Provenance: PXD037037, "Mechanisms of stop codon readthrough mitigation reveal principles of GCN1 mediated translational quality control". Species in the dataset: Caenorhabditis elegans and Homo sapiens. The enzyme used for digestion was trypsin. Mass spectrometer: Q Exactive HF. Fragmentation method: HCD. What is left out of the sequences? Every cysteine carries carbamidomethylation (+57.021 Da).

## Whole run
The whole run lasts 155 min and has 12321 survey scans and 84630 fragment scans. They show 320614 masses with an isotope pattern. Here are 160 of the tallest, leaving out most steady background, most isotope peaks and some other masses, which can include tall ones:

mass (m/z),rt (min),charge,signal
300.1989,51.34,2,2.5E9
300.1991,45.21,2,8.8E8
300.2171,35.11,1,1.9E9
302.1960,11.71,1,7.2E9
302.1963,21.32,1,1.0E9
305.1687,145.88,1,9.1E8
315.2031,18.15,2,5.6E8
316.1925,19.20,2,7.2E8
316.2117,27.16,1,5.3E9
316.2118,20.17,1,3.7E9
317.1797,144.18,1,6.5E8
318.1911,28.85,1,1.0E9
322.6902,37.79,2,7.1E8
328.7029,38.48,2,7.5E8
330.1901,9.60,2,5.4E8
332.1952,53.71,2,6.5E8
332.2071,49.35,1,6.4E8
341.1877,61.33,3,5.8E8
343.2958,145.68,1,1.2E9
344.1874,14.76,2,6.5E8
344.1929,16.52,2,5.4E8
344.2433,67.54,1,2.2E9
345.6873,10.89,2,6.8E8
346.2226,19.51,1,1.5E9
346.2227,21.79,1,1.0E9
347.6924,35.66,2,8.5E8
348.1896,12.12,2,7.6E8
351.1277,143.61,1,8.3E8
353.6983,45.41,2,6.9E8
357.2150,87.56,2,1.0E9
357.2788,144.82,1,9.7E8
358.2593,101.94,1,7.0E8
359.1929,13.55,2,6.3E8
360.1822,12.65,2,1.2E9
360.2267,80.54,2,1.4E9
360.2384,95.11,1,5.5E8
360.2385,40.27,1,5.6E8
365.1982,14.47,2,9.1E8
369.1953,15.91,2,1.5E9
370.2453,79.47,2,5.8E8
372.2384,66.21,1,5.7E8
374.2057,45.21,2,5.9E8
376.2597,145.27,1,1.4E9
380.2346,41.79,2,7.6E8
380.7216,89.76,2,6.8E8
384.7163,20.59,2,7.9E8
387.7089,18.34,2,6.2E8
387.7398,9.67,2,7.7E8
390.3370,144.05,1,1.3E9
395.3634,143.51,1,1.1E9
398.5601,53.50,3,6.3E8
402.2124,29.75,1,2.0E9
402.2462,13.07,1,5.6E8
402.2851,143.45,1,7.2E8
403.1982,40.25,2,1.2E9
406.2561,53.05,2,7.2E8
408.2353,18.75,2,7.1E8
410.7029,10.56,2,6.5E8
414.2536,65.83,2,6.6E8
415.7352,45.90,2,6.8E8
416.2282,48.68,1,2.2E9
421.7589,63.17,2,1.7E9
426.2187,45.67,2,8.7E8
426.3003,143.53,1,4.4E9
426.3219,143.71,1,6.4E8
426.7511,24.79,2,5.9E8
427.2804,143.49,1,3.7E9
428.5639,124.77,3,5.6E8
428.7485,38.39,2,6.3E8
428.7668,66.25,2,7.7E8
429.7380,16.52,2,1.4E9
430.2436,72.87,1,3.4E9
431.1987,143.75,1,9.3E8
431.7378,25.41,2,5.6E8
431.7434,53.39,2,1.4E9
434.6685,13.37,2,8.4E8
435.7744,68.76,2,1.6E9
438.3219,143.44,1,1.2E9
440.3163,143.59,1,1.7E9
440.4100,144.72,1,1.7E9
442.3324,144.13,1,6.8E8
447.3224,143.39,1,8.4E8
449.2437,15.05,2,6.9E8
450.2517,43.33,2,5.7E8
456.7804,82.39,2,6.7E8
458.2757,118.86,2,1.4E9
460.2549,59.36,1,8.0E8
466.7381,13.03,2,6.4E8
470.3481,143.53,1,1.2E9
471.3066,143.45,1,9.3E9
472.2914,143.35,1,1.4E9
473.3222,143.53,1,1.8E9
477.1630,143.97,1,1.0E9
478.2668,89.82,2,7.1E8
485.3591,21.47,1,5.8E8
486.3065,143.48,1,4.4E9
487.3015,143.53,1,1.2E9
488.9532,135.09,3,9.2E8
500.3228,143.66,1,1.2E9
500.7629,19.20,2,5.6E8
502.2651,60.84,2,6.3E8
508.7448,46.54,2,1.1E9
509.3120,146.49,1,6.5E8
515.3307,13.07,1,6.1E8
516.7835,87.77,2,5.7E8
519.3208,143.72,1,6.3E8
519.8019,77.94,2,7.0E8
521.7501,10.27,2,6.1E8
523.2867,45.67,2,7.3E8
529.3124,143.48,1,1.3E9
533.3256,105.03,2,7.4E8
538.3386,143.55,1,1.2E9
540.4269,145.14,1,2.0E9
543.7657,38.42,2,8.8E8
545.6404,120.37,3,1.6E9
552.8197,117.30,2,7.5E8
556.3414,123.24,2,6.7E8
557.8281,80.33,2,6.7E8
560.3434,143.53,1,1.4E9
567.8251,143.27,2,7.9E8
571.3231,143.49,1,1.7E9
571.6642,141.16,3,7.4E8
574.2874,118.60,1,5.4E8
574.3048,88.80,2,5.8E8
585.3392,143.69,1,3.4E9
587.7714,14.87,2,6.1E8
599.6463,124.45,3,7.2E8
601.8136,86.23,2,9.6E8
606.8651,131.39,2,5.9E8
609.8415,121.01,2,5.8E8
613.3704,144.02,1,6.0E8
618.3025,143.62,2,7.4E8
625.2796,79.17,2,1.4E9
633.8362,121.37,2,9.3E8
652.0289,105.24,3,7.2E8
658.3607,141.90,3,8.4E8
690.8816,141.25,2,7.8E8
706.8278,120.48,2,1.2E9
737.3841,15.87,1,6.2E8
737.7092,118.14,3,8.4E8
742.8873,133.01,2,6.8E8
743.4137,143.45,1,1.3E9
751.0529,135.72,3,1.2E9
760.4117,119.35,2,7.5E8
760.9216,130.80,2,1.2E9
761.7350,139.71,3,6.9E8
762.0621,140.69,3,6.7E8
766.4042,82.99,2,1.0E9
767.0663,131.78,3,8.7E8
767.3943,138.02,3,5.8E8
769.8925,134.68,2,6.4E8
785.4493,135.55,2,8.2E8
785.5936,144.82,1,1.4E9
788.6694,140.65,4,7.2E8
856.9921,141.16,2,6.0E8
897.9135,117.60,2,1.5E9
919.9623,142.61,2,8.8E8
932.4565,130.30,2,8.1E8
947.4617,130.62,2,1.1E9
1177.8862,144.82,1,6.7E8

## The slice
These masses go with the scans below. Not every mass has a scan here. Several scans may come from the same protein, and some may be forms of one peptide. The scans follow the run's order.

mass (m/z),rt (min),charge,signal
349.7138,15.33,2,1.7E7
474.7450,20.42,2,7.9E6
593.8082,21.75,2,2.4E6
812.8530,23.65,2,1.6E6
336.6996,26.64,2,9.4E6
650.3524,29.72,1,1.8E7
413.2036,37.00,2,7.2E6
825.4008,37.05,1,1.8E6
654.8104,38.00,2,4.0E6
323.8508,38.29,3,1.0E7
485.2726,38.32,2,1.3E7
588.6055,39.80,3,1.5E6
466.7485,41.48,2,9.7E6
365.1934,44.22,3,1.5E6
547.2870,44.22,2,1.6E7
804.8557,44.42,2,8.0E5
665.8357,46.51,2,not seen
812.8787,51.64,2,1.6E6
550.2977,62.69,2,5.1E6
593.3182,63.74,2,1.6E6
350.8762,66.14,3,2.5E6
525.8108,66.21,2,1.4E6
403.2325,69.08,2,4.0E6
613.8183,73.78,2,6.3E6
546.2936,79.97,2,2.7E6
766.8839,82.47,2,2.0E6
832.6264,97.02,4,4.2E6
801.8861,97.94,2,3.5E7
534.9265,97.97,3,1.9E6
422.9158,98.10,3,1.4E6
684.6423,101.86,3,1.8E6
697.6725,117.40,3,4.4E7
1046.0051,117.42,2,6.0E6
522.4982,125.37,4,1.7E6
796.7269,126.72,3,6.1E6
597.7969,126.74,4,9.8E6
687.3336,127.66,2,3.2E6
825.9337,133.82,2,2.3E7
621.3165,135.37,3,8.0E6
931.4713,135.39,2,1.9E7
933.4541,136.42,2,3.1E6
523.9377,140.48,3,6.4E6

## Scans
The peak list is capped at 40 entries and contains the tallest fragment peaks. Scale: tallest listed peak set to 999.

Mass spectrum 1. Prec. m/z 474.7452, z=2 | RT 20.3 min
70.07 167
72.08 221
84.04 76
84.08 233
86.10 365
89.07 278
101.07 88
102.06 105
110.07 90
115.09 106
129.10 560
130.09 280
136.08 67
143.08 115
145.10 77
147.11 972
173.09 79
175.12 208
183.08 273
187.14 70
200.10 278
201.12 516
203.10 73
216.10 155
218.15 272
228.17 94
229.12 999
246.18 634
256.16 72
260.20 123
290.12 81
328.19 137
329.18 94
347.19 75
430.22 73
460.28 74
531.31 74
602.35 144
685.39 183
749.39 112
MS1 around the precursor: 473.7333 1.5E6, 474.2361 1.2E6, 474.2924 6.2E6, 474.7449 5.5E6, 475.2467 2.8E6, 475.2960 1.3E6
Proposed peptides:
1) AQM(ox)AALEAK, firm, 99%
Fragment ions:
y1	147.11
y1-H2O	129.10
y2-NH3	201.12
imm L/I	86.10
y1-NH3	130.09
b2	200.10
b2-NH3	183.08
y2	218.15
imm K-NH3	84.08
y7-CH4SO	685.39
y6	602.35
int(AA)	143.08
y7	749.39
int(AA-CO)	115.09
imm E	102.06
y3-H2O	329.18
imm Q	101.07
int(M(ox)AA)	290.12
imm E-H2O	84.04
y3	347.19
y4	460.28
y5	531.31
y8-H2O^2	430.22
int(AAL)	256.16

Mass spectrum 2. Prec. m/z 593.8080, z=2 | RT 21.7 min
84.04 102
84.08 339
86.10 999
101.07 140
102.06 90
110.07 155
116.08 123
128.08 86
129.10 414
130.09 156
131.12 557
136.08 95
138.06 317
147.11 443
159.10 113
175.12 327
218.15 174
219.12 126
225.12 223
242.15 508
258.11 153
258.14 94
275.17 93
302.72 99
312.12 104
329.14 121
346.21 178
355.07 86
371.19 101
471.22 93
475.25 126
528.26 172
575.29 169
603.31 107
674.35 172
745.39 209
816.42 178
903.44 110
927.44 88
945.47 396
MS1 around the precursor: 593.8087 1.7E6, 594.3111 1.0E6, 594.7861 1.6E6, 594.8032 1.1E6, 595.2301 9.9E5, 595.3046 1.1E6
Proposed peptides:
1) LQEAAAQEAQK, firm, 99%
Fragment ions:
imm L/I	86.10
b2	242.15
y1	147.11
y1-H2O	129.10
y9	945.47
imm K-NH3	84.08
b2-NH3	225.12
y7	745.39
y3	346.21
y8	816.42
y6	674.35
y10-H2O^2	528.26
y1-NH3	130.09
int(QE)	258.11
imm Q	101.07
y4	475.25
int(QEA)	329.14
y5	603.31
imm E-H2O	84.04
b3	371.19
y2-NH3	258.14
y2	275.17
imm E	102.06
y9-H2O	927.44

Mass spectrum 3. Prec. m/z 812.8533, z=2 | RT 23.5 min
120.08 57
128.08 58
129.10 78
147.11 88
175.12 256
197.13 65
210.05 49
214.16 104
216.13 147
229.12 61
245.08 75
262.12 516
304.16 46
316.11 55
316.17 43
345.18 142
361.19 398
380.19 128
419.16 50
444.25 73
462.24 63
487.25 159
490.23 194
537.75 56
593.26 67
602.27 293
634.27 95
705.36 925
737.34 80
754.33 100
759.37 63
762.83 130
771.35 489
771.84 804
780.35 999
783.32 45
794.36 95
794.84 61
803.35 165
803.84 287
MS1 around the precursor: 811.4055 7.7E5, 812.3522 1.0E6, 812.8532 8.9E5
Proposed peptides:
1) QLDEAEDEM(ox)SRER isolated at M+1, tentative, 50%
Fragment ions:
p-CH4SO^2	780.35
y10-CH4SO^2	602.27
p-NH3^2	803.84
y1	175.12
p-H2O^2	803.35
a2	214.16
y10^2	634.27
y6-CH4SO	759.37
y2	304.16
b7-H2O	783.32

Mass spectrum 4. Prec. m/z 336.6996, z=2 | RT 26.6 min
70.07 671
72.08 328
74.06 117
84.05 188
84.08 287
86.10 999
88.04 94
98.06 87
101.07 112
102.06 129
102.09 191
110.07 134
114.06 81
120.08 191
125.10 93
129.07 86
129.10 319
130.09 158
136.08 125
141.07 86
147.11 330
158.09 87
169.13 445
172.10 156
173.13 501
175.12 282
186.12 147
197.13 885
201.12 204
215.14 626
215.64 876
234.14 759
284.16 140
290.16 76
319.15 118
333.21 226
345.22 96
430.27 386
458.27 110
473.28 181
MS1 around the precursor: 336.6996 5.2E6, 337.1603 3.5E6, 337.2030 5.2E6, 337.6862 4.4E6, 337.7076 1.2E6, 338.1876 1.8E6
Proposed peptides: unknown

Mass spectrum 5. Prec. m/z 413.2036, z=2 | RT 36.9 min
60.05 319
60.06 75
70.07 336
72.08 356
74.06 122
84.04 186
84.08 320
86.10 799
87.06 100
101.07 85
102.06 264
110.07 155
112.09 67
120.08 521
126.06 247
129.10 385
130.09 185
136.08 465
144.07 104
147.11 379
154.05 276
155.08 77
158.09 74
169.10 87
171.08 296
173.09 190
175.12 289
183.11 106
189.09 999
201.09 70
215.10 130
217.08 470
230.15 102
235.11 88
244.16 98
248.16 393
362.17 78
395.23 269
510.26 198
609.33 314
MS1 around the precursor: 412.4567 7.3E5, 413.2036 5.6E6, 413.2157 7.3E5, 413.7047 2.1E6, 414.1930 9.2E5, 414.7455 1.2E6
Proposed peptides:
1) SEVDFTK, good, 90%
Fragment ions:
a2	189.09
imm F	120.08
b2	217.08
y2	248.16
y1-H2O	129.10
y1	147.11
imm V	72.08
imm K-NH3	84.08
a1	60.05
y5	609.33
y3	395.23
imm E	102.06
y4	510.26
imm E-H2O	84.04
y1-NH3	130.09
int(VD)	215.10
imm T	74.06
y2-H2O	230.15
int(VDF)	362.17

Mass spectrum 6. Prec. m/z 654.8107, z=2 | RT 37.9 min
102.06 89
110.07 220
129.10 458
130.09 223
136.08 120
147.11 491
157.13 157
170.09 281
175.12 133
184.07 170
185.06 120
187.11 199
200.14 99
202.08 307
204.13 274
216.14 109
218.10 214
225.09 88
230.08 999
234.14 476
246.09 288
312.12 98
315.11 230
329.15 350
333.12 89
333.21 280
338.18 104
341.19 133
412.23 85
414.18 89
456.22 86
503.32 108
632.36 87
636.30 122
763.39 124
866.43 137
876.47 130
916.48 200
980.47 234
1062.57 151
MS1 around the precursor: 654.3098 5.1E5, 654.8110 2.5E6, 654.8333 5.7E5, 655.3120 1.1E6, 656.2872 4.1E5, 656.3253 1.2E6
Proposed peptides:
1) NDVNSM(ox)EGIVSK, firm, 99%
Fragment ions:
b2	230.08
y1	147.11
y2	234.14
y1-H2O	129.10
b3	329.15
a2	202.08
y3	333.21
y9	980.47
y1-NH3	130.09
y9-CH4SO	916.48
int(VS)	187.11
y8	866.43
y2-H2O	216.14
y5	503.32
b3-NH3	312.12
imm E	102.06
y6	632.36

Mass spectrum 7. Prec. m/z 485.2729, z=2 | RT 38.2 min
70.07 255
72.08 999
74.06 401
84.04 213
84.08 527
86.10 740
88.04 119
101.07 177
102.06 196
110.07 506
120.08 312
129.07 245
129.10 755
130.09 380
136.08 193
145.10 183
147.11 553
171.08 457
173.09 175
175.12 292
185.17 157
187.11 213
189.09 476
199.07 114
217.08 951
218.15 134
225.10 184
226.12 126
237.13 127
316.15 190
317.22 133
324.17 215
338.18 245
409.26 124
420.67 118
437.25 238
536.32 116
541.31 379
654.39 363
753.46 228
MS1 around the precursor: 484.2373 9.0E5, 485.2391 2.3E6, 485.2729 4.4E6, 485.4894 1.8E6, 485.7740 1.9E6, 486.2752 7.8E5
Proposed peptides:
1) TDVLSHVAK, firm, 99%
Fragment ions:
imm V	72.08
b2	217.08
y1-H2O	129.10
imm L/I	86.10
y1	147.11
imm K-NH3	84.08
imm H	110.07
a2	189.09
a1	74.06
y1-NH3	130.09
y5	541.31
y6	654.39
int(LSH)	338.18
y4-NH3	437.25
y7	753.46
int(SHV)	324.17
b3	316.15
int(SH)	225.10
y2	218.15
y3	317.22
int(HV)	237.13
imm D	88.04
b2-H2O	199.07

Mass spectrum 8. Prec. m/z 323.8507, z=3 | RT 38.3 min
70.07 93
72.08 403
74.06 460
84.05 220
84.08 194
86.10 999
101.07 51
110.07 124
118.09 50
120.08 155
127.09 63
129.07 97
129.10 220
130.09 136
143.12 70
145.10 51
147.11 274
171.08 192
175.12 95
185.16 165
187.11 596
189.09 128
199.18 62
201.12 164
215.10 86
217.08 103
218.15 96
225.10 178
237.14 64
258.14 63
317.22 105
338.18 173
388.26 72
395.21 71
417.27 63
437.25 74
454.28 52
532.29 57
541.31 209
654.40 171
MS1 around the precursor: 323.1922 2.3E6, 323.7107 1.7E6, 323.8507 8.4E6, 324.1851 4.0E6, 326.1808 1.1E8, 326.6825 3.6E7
Same neutral mass as scan 7, at another charge and at about the same time. The peaks in common include that scan's b2, y1, y2, y3, y5 and y6.
Proposed peptides:
1) TDVLSHVAK, firm, 99%
Fragment ions:
imm L/I	86.10
int(DV-CO)	187.11
y1^2	74.06
imm V	72.08
y1	147.11
y1-H2O	129.10
y5	541.31
imm K-NH3	84.08
int(SH)	225.10
int(LSH)	338.18
y6	654.40
y2-NH3	201.12
y1-NH3	130.09
a2	189.09
imm H	110.07
y3	317.22
b2	217.08
y2	218.15
int(DV)	215.10
y4-NH3	437.25
int(SHVA)	395.21
int(HV)	237.14
y4	454.28

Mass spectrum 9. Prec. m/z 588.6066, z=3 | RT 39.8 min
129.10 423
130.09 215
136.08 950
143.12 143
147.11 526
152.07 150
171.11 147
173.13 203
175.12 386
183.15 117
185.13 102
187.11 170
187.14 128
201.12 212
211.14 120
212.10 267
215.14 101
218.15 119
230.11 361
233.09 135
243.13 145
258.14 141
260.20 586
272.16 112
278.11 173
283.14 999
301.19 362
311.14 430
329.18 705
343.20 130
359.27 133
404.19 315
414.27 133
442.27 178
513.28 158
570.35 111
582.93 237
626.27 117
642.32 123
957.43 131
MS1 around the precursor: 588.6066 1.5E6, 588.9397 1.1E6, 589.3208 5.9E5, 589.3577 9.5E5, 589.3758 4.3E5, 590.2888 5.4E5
Proposed peptides:
1) RQLDEAEDEMSRER, good, 90%
Fragment ions:
y1	175.12
y6^2	404.19
p-NH3^3	582.93
b4	513.28
b8	957.43
b5	642.32
y10^2	626.27

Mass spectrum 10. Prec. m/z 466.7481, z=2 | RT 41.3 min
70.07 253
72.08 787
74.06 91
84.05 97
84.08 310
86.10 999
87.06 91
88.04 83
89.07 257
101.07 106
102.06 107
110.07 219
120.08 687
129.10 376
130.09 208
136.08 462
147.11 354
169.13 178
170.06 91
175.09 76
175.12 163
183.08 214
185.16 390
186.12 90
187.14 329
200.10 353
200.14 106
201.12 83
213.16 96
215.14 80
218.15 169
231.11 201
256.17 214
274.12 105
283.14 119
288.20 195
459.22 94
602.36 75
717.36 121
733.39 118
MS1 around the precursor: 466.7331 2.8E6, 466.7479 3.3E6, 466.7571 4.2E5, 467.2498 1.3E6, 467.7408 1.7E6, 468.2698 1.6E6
Compared with scan 1, this peptide measures about 15.99 Da lighter. Recurring here: scan 1's b2, y1, y2 and y6. Shifted by that mass: scan 1's y7 to 733.39.
Proposed peptides:
1) AQMAALEAK, firm, 99%
Fragment ions:
imm L/I	86.10
y1-H2O	129.10
y1	147.11
b2	200.10
imm K-NH3	84.08
b2-NH3	183.08
int(AAL)	256.17
y1-NH3	130.09
y2	218.15
y7	733.39
imm E	102.06
imm Q	101.07
y2-H2O	200.14
int(MAA)	274.12
imm E-H2O	84.05
y2-NH3	201.12
y6	602.36

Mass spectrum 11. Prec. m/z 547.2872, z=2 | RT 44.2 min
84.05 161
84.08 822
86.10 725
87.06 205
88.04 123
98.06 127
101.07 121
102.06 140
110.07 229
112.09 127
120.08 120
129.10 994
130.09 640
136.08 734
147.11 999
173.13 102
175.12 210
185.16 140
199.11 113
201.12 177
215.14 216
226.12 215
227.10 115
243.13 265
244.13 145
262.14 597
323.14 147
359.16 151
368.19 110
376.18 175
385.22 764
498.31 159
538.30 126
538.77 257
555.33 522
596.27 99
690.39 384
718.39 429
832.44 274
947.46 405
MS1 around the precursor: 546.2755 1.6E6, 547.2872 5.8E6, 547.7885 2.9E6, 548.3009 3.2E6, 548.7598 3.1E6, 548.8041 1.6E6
Proposed peptides:
1) RLDIGYNDK, firm, 99%
Fragment ions:
y1	147.11
y1-H2O	129.10
imm K-NH3	84.08
b3	385.22
imm Y	136.08
imm L/I	86.10
y1-NH3	130.09
y2	262.14
b5	555.33
b6	718.39
b8	947.46
a6	690.39
b7	832.44
p-NH3^2	538.77
imm N	87.06
y3	376.18
b4	498.31
y3-NH3	359.16
y2-H2O	244.13
imm R-NH3	112.09
b5-NH3	538.30
imm D	88.04
b3-NH3	368.19
y5	596.27

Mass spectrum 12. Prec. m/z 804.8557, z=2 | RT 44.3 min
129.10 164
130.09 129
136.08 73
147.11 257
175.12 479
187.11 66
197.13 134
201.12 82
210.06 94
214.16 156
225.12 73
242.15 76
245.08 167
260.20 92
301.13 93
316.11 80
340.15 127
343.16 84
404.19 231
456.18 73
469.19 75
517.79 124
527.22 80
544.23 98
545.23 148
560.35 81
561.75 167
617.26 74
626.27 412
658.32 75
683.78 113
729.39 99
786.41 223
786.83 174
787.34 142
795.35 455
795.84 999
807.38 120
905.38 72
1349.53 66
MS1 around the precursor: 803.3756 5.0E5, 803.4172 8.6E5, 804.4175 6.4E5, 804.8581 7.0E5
Proposed peptides:
1) QLDEAEDEMSRER isolated at M+1, good, 90%
Fragment ions:
p-NH3^2	795.84
y1	175.12
p-H2O^2	795.35
y10^2	626.27
y6^2	404.19
int(DE)	245.08
y9^2	561.75
a2	214.16
b3-NH3	340.15
y6	807.38
y11^2	683.78
int(DEA)	316.11
b2	242.15
b4-NH3	469.19
y10-H2O^2	617.26
b2-NH3	225.12
y7-NH3	905.38
y11-NH3	1349.53

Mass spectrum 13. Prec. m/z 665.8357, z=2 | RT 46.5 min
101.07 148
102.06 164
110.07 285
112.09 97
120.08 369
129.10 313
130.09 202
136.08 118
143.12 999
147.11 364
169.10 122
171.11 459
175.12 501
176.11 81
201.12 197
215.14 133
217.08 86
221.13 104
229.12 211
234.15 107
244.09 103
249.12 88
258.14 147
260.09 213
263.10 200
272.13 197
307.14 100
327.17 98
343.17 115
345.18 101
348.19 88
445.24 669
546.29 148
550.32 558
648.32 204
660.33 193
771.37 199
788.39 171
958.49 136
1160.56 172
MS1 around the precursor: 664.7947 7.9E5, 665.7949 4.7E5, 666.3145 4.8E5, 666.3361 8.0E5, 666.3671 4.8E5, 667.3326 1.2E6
Proposed peptides:
1) GISDGLQNTPNSK, firm, 99%
Fragment ions:
a2	143.12
y4	445.24
b2	171.11
y1	147.11
y1-H2O	129.10
int(SDG)	260.09
y1-NH3	130.09
y7-NH3	771.37
int(IS)	201.12
y6	660.33
y11	1160.56
y7	788.39
imm Q	101.07
y5	546.29
b3	258.14
y9	958.49
y2	234.15
y3	348.19

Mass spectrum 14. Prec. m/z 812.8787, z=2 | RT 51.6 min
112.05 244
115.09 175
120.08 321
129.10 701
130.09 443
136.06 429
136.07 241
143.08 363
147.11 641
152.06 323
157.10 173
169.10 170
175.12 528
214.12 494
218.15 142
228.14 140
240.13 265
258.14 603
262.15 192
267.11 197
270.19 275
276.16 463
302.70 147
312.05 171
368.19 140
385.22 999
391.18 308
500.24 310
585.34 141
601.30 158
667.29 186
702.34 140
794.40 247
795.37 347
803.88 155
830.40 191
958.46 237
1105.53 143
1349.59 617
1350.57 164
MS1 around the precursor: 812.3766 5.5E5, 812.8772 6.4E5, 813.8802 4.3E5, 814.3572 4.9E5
Proposed peptides:
1) RLN(deam)DTTQQFEDEK, firm, 99%
Fragment ions:
b3	385.22
y1-H2O	129.10
y1	147.11
b11	1349.59
y2-H2O	258.14
y2	276.16
y1-NH3	130.09
imm F	120.08
b4	500.24
y3	391.18
b2	270.19
b8	958.46
b7	830.40
y5	667.29
b5	601.30
p-H2O^2	803.88
b9	1105.53
b6	702.34
b3-NH3	368.19

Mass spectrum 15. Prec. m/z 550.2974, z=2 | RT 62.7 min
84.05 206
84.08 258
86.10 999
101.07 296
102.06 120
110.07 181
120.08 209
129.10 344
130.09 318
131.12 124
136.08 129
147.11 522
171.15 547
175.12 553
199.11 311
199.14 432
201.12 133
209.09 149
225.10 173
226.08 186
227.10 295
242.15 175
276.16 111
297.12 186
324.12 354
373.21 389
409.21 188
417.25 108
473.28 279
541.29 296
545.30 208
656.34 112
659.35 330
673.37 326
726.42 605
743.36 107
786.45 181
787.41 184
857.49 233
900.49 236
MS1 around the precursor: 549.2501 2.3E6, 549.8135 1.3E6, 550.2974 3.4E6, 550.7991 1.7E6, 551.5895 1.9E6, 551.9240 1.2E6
Proposed peptides:
1) QNALQQLER, firm, 99%
Fragment ions:
imm L/I	86.10
y1	175.12
y5	673.37
p-H2O^2	541.29
a1	101.07
y7	857.49
y4	545.30
imm E-H2O	84.05
b3-NH3	297.12
b2-NH3	226.08
y6	786.45
b2-H2O	225.10
imm E	102.06
y5-NH3	656.34
y3	417.25

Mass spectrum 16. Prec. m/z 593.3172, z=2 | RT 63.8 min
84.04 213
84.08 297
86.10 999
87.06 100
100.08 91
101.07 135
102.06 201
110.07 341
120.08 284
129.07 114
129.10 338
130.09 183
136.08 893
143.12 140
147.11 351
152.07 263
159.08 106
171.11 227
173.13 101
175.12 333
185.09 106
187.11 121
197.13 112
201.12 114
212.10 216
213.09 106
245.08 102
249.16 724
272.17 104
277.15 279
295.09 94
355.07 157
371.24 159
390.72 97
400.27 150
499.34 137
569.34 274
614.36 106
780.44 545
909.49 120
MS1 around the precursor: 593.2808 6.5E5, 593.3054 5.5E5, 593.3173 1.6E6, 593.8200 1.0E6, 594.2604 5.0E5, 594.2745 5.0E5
Proposed peptides:
1) IYEPNPTPVR, firm, 99%
Fragment ions:
imm L/I	86.10
imm Y	136.08
a2	249.16
y7	780.44
y1	175.12
b2	277.15
y5	569.34
int(PN)	212.10
imm E-H2O	84.04
imm E	102.06
y3	371.24
y8	909.49
int(PV)	197.13
imm N	87.06
y7^2	390.72

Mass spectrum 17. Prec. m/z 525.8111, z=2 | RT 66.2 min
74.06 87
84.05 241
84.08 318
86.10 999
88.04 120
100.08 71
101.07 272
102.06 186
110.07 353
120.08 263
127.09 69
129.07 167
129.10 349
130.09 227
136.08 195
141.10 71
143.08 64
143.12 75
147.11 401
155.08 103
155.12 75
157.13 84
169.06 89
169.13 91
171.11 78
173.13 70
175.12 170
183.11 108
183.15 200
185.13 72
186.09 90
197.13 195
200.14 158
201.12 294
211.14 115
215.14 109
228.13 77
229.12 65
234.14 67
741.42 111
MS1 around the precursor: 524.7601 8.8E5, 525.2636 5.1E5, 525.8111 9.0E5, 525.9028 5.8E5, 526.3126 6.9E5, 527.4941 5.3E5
Proposed peptides:
1) VPILIACHK, good, 90%
Fragment ions:
imm L/I	86.10
y1	147.11
imm H	110.07
y1-H2O	129.10
imm K-NH3	84.08
y1-NH3	130.09
b2	197.13
y6	741.42
a2	169.13

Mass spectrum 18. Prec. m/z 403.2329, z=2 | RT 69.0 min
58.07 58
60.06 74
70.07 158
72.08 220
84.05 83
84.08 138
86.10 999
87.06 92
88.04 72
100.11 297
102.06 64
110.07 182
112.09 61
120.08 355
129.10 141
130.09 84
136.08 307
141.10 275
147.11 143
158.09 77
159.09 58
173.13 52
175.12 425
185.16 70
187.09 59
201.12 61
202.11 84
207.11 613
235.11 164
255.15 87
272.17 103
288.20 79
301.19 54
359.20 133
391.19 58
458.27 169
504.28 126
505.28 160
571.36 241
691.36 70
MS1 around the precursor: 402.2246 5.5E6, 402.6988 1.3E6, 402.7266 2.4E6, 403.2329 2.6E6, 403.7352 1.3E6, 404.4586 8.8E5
Proposed peptides:
1) SFLVSPR, firm, 98%
Fragment ions:
imm L/I	86.10
a2	207.11
y1	175.12
imm F	120.08
y5	571.36
imm V	72.08
y4	458.27
b2	235.11
imm P	70.07
y3	359.20
y2	272.17
y2-NH3	255.15
y1-NH3	158.09
imm R-NH3	112.09

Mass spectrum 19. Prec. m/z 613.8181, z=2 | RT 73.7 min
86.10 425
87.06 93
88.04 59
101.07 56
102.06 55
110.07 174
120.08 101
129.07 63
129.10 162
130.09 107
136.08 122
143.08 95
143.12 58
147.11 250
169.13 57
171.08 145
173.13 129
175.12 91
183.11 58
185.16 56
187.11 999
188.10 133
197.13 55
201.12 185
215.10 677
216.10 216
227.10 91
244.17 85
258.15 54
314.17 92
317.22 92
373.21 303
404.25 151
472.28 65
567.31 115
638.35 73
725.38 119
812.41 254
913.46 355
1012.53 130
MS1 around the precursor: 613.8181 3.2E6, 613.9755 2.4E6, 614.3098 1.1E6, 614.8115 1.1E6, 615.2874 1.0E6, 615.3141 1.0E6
Proposed peptides:
1) DVVTSSAYSGLK, firm, 99%
Fragment ions:
a2	187.11
b2	215.10
imm L/I	86.10
y9	913.46
y8	812.41
y1	147.11
int(VT)	201.12
y1-H2O	129.10
y4	404.25
y10	1012.53
int(VT-CO)	173.13
imm Y	136.08
y7	725.38
y5	567.31
y1-NH3	130.09
b3	314.17
y3	317.22
y6	638.35
a1	88.04
int(VT-H2O)	183.11
int(SGL)	258.15

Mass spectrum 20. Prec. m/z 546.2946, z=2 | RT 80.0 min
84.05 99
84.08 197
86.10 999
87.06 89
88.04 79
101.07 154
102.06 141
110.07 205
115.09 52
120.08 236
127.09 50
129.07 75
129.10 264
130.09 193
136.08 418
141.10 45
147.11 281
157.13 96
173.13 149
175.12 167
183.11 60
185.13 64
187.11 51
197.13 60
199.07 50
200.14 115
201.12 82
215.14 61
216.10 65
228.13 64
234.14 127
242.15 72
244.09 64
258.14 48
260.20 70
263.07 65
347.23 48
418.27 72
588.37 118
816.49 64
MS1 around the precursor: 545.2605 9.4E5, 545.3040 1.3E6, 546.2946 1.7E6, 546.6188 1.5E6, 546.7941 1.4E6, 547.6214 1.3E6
Proposed peptides:
1) GAM(ox)DIAVALSK, firm, 99%
Fragment ions:
imm L/I	86.10
y1	147.11
y1-H2O	129.10
imm K-NH3	84.08
y1-NH3	130.09
a2	101.07
y2	234.14
y6	588.37
imm D	88.04
b2	129.07
y4	418.27
int(AVA)	242.15
y8	816.49
y3	347.23

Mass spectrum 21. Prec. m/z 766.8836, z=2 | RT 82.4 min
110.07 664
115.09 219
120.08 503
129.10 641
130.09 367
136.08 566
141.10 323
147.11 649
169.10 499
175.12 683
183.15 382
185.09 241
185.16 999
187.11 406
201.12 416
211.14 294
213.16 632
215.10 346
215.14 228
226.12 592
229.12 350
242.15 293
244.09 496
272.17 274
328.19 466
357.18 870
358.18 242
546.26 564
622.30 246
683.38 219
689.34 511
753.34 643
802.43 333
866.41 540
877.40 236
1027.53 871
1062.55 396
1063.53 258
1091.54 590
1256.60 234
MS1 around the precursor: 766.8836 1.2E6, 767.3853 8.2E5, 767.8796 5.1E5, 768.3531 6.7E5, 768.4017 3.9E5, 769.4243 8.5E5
Proposed peptides:
1) VLDNPQIMQM(ox)ATR, firm, 98%
Fragment ions:
a2	185.16
y9-CH4SO	1027.53
y1	175.12
y6	753.34
b2	213.16
y9	1091.54
y9^2	546.26
y7	866.41
y6-CH4SO	689.34
b3	328.19
y5	622.30
y11-CH4SO	1256.60

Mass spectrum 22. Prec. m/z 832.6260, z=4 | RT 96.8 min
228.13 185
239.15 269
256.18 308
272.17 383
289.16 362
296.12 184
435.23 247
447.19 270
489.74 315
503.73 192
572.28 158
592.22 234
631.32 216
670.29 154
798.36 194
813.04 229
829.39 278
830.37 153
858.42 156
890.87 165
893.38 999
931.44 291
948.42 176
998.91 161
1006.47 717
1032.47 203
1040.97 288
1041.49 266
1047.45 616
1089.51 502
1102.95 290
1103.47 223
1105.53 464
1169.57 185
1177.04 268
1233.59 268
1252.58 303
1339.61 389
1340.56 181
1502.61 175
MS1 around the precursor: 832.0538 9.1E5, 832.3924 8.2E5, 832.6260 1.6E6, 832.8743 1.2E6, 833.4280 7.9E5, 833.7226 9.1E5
Proposed peptides:
1) VRPYDM(ox)DIVQPSEYDYSYGTGSQSHYPR isolated at M+1, firm, 98%
Fragment ions:
b7	893.38
b8	1006.47
y18^2	1047.45
y10	1089.51
b9	1105.53
y12	1339.61
y2	272.17
b2	256.18
y11	1252.58
y8	931.44
y19-NH3^2	1102.95
b7-CH4SO	829.39
b7^2	447.19
b2-NH3	239.15
b10	1233.59
y3	435.23
b5	631.32
y9	1032.47
b8^2	503.73
int(VQ)	228.13
y15^2	890.87
y17^2	998.91
y4	572.28
y12^2	670.29

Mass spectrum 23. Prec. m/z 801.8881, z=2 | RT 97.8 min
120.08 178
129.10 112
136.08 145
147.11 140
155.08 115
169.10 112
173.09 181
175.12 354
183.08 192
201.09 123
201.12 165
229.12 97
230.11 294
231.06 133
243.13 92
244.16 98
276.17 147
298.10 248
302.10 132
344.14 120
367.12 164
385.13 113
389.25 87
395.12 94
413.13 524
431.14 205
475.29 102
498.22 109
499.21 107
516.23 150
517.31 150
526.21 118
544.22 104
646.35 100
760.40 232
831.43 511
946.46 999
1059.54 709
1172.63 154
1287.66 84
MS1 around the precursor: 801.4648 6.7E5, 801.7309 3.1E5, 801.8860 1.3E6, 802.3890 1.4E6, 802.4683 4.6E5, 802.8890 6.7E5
Proposed peptides:
1) EADDLLDANEQLTR, firm, 99%
Fragment ions:
y8	946.46
y9	1059.54
b4-H2O	413.13
y7	831.43
y1	175.12
b3-H2O	298.10
y6	760.40
b4	431.14
b2-H2O	183.08
a2	173.09
int(DL-CO)	201.12
y10	1172.63
a5	516.23
y4	517.31
y2	276.17
int(DD)	231.06
int(ADD)	302.10
b2	201.09
int(DDL)	344.14
b5-H2O	526.21
b5	544.22
y5	646.35
int(DL)	229.12
y3	389.25
y11	1287.66

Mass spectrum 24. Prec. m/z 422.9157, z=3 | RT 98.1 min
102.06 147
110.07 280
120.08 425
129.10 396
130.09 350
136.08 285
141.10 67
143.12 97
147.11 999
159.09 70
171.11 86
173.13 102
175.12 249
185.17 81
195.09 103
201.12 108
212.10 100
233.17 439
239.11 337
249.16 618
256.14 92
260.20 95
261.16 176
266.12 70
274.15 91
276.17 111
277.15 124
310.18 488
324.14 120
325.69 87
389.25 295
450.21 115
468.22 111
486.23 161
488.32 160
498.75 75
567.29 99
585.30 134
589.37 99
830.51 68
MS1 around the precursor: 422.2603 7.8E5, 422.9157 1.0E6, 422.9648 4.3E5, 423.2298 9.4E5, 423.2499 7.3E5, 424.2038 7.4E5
Proposed peptides:
1) LWHQLTVLTR, firm, 99%
Fragment ions:
y3	389.25
imm H	110.07
y1	175.12
y4	488.32
y2	276.17
y5	589.37
imm W	159.09
y7	830.51

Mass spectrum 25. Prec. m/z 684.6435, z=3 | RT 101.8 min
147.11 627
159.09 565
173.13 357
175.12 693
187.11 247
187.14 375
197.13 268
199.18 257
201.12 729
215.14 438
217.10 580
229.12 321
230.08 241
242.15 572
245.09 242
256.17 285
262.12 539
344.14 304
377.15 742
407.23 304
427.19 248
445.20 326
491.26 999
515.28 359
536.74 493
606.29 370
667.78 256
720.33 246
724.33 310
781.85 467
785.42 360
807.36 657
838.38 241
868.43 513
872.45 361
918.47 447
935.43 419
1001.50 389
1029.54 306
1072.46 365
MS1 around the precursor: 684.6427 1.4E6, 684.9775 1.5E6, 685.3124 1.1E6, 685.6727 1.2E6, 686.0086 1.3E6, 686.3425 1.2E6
Proposed peptides:
1) FNDIDLFDHQSNN(deam)GSTAR, firm, 98%
Fragment ions:
y5	491.26
b3	377.15
int(DI-CO)	201.12
y1	175.12
y8	807.36
b2	262.12
y10^2	536.74
y14^2	781.85
y9	935.43
y6	606.29
y10	1072.46
int(DI)	229.12
y13^2	724.33
int(DID)	344.14
y12^2	667.78
y7	720.33
b2-NH3	245.09
y15^2	838.38
int(ND)	230.08

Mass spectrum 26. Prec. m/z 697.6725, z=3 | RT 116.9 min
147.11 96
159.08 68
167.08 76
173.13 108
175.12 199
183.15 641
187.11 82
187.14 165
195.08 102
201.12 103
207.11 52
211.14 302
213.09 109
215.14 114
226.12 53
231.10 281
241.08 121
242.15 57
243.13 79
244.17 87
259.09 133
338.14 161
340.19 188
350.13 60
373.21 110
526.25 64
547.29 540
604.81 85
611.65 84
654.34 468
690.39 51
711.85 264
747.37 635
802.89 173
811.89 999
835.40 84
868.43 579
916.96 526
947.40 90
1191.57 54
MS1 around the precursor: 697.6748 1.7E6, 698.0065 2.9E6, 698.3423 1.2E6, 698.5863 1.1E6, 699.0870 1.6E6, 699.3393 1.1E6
Proposed peptides:
1) EEPLEADVDQLTQYRER, firm, 99%
Fragment ions:
y13^2	811.89
int(PL-CO)	183.15
y12^2	747.37
y14^2	868.43
y8^2	547.29
y15^2	916.96
y10^2	654.34
int(PL)	211.14
a2	231.10
y11^2	711.85
y1	175.12
int(EPL)	340.19
y13-H2O^2	802.89
int(LT-CO)	187.14
b3-H2O	338.14
b2	259.09
b2-H2O	241.08
int(LT)	215.14
y9^2	604.81
y15^3	611.65
y6-NH3	835.40
int(LE)	243.13
int(PLEAD)	526.25
int(QL)	242.15
y9-NH3	1191.57

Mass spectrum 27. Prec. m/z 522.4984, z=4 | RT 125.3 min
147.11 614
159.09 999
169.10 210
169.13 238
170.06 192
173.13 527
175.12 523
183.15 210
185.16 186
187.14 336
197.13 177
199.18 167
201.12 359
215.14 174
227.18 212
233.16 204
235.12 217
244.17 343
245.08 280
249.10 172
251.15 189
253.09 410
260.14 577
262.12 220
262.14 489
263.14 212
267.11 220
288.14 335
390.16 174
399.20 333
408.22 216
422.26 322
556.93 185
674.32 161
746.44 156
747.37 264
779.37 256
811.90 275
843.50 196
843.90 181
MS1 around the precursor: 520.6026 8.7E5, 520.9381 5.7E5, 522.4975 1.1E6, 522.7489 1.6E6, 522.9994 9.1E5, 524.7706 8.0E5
Proposed peptides:
1) (ac)-ATWEHELREM(ox)FSLHDK, tentative, 50%
Fragment ions:
imm W	159.09
y1	147.11
y2	262.14
y3	399.20
y13-CH4SO^2	811.90
y12-CH4SO^2	747.37
y12^2	779.37
y13^2	843.90

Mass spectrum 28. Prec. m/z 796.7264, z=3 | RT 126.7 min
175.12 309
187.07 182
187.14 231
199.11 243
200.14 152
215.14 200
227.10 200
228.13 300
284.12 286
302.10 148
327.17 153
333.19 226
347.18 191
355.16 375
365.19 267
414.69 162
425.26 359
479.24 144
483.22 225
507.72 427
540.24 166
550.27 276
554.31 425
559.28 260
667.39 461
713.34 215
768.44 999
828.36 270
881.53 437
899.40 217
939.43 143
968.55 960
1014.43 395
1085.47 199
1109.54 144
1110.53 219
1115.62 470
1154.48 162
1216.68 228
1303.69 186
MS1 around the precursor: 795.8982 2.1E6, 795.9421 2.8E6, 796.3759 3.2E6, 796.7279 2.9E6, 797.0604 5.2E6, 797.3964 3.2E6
Proposed peptides:
1) NLHNAYDADASTFSLTIEHLR, firm, 99%
Fragment ions:
y6	768.44
y8	968.55
y9	1115.62
y5	667.39
y7	881.53
b9^2	507.72
y4	554.31
b9	1014.43
y3	425.26
y1	175.12
b2	228.13
b5	550.27
b7	828.36
b3	365.19
int(LT-CO)	187.14
y10	1216.68
b8	899.40
b6	713.34
int(LT)	215.14
b10	1085.47
b3-H2O	347.18
y11	1303.69
int(DA)	187.07
b11-H2O	1154.48
b7^2	414.69
a2	200.14
int(DAD)	302.10
b4	479.24

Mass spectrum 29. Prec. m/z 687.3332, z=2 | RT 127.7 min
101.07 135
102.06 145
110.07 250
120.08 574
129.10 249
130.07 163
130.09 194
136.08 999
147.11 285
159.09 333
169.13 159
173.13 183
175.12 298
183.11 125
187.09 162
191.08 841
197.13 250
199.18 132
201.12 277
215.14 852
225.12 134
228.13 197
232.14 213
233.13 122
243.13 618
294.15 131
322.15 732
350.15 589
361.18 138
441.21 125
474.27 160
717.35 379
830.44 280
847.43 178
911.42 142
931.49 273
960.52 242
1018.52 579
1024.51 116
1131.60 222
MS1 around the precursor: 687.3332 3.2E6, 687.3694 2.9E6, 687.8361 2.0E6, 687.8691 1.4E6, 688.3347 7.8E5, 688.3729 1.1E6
Proposed peptides:
1) YWINVEQFM(ox)K, firm, 99%
Fragment ions:
imm Y	136.08
a2	322.15
b2	350.15
imm F	120.08
imm W	159.09
y1	147.11
y1-H2O	129.10
y8-CH4SO	960.52
y1-NH3	130.09
imm E	102.06
y7	911.42
imm Q	101.07
y2	294.15
y3	441.21
y8	1024.51
Another precursor seems to contribute: ELLSTLNELEGR, charge 2, m/z 687.37; its peaks: y1 175.12, y2 232.14, b2 243.13, y3 361.18, y4 474.27, y6 717.35, y7 830.44, y8 931.49, y9 1018.52, y10 1131.60

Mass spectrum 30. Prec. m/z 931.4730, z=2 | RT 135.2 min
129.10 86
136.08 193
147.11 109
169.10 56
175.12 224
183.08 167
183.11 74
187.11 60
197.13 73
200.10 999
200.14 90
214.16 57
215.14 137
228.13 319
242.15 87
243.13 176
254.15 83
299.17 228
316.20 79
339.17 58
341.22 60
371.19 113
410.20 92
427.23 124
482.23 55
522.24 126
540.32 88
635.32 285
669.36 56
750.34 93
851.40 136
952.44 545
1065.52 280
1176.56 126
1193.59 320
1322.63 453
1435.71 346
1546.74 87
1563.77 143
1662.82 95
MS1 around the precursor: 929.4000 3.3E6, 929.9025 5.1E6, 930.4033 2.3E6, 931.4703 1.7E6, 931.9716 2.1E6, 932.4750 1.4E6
Proposed peptides:
1) AQVQLEQITTDLSMER, firm, 99%
Fragment ions:
b2	200.10
y8	952.44
y11	1322.63
y12	1435.71
y10	1193.59
int(QV)	228.13
y5	635.32
y9	1065.52
b3	299.17
y1	175.12
int(LE)	243.13
b2-NH3	183.08
y13	1563.77
int(IT)	215.14
y7	851.40
y4	522.24
y10-NH3	1176.56
b4	427.23
int(QLE)	371.19
y14	1662.82
y6	750.34
b4-NH3	410.20
int(QV-CO)	200.14
b5	540.32
y13-NH3	1546.74
int(QL)	242.15
int(IT-H2O)	197.13
int(VQL)	341.22
int(QL-CO)	214.16
b6	669.36

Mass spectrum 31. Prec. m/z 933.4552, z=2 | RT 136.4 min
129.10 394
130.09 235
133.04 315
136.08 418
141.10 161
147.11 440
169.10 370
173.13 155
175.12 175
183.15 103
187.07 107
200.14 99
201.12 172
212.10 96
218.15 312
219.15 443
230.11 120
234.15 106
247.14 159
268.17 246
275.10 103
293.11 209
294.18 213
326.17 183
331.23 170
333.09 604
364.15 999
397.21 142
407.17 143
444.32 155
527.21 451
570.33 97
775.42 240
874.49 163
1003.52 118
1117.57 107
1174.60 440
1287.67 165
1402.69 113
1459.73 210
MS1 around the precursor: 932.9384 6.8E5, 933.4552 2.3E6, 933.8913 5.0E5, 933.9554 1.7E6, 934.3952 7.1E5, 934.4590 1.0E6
Proposed peptides:
1) VFCGDLGNEVSDELLAK, firm, 99%
Fragment ions:
int(CGD)	333.09
a2	219.15
y1	147.11
y11	1174.60
y1-H2O	129.10
imm C(cam)	133.04
y2	218.15
y7	775.42
y1-NH3	130.09
y14	1459.73
y2-NH3	201.12
y3	331.23
y12	1287.67
y8	874.49
b2	247.14
y4	444.32
b3	407.17
y9	1003.52
y13	1402.69
y10	1117.57
y2-H2O	200.14

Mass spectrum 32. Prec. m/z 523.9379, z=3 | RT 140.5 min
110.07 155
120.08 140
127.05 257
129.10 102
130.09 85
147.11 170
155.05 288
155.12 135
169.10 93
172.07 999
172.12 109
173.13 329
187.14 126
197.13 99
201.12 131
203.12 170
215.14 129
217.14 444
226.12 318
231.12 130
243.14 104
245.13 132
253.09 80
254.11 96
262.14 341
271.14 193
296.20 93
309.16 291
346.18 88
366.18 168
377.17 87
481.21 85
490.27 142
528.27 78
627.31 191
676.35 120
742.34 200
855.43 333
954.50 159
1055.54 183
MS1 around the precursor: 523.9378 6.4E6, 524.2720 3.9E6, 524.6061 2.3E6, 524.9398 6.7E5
Proposed peptides:
1) GNVMLTVLDHIDDK, firm, 99%
Fragment ions:
b2	172.07
y2	262.14
y7	855.43
int(TV-CO)	173.13
b2-NH3	155.05
y6	742.34
b3	271.14
y5	627.31
y9	1055.54
int(VM-CO)	203.12
y1	147.11
int(LDH)	366.18
y8	954.50
imm H	110.07
int(TV)	201.12
int(VM)	231.12
int(LT)	215.14
int(LT-CO)	187.14
a3	243.14
y1-H2O	129.10
int(LT-H2O)	197.13
b3-NH3	254.11
int(MLT)	346.18
y3	377.17
int(DHID)	481.21
y1-NH3	130.09
int(DH)	253.09
y9^2	528.27

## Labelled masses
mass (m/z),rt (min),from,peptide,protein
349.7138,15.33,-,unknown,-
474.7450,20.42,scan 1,AQM(ox)AALEAK,nmy-1
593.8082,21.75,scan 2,LQEAAAQEAQK,smg-6
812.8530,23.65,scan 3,QLDEAEDEM(ox)SRER isolated at M+1 (uncertain),"nmy-1, if the peptide is right"
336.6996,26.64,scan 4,unknown,-
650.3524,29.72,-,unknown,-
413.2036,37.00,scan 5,SEVDFTK,Transmembrane 9 superfamily member (U4PRX8)
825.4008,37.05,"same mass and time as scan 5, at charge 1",SEVDFTK,Transmembrane 9 superfamily member (U4PRX8)
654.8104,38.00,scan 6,NDVNSM(ox)EGIVSK,rpn-9
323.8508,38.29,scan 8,TDVLSHVAK,tmem-120
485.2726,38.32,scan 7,TDVLSHVAK,tmem-120
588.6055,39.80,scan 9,RQLDEAEDEMSRER,nmy-1
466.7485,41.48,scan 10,AQMAALEAK,nmy-1
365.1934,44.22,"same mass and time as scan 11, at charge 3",RLDIGYNDK,Transmembrane 9 superfamily member (U4PRX8)
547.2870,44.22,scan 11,RLDIGYNDK,Transmembrane 9 superfamily member (U4PRX8)
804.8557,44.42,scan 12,QLDEAEDEMSRER isolated at M+1,nmy-1
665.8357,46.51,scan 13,GISDGLQNTPNSK,Protein tweety homolog (Q21574)
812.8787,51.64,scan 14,RLN(deam)DTTQQFEDEK,nmy-1
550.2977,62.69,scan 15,QNALQQLER,syx-7
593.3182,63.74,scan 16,IYEPNPTPVR,smg-6
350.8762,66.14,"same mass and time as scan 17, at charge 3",VPILIACHK,ADP-ribosylation factor-related protein 1 (Q22013)
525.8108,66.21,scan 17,VPILIACHK,ADP-ribosylation factor-related protein 1 (Q22013)
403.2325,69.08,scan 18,SFLVSPR,nxf-1
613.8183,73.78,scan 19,DVVTSSAYSGLK,Protein tweety homolog (Q21574)
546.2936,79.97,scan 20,GAM(ox)DIAVALSK,nxf-1
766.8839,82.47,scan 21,VLDNPQIMQM(ox)ATR,rpn-9
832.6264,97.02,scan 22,VRPYDM(ox)DIVQPSEYDYSYGTGSQSHYPR isolated at M+1,Protein tweety homolog (Q21574)
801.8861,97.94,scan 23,EADDLLDANEQLTR,nmy-1
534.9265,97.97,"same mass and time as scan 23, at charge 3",EADDLLDANEQLTR,nmy-1
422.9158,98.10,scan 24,LWHQLTVLTR,rpn-9
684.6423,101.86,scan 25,FNDIDLFDHQSNN(deam)GSTAR,Protein tweety homolog (Q21574)
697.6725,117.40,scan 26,EEPLEADVDQLTQYRER,Cytochrome b-c1 complex subunit 6 (O45864)
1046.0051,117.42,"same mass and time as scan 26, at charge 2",EEPLEADVDQLTQYRER,Cytochrome b-c1 complex subunit 6 (O45864)
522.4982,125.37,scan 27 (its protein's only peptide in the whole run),(ac)-ATWEHELREM(ox)FSLHDK (uncertain),"EF-hand domain-containing protein (P91423), if the peptide is right (rests on one peptide)"
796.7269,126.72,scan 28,NLHNAYDADASTFSLTIEHLR,nxf-1
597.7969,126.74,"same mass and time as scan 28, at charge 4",NLHNAYDADASTFSLTIEHLR,nxf-1
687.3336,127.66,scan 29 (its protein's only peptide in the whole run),YWINVEQFM(ox)K,pxd-1 (rests on one peptide)
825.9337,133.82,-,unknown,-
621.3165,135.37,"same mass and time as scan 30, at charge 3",AQVQLEQITTDLSMER,nmy-1
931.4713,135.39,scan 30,AQVQLEQITTDLSMER,nmy-1
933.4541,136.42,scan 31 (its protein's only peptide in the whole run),VFCGDLGNEVSDELLAK,rbm-42 (rests on one peptide)
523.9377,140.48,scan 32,GNVMLTVLDHIDDK,nxf-1

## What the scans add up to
- Scans 1, 9, 10, 12, 14, 23 and 30: 6 peptides of Myosin-11 (nmy-1, Q20641). These scans cover residues 1756-1771, 1808-1816, 1844-1856, 1878-1891 and 1900-1913 of its 1963 residues. Scan 3 may belong here too.
- Scans 2 and 16: 2 peptides of PIN domain-containing protein (smg-6, Q9BL68). These scans cover residues 288-298 and 991-1000 of its 1241 residues.
- Scans 5 and 11: 2 peptides of Transmembrane 9 superfamily member (CELE_Y41D4A.4, U4PRX8). These scans cover residues 151-159 and 191-197 of its 589 residues.
- Scans 6, 21 and 24: 3 peptides of 26S proteasome non-ATPase regulatory subunit 13 (rpn-9, Q22253). These scans cover residues 33-42, 349-361 and 367-378 of its 387 residues.
- Scans 13, 19, 22 and 25: 4 peptides of Protein tweety homolog (CELE_M28.8, Q21574). These scans cover residues 52-64, 367-378, 754-781 and 809-826 of its 831 residues.
- Scans 18, 20, 28 and 32: 4 peptides of Nuclear RNA export factor 1 (nxf-1, Q9XVS7). These scans cover residues 229-242, 388-408, 448-458 and 506-512 of its 628 residues.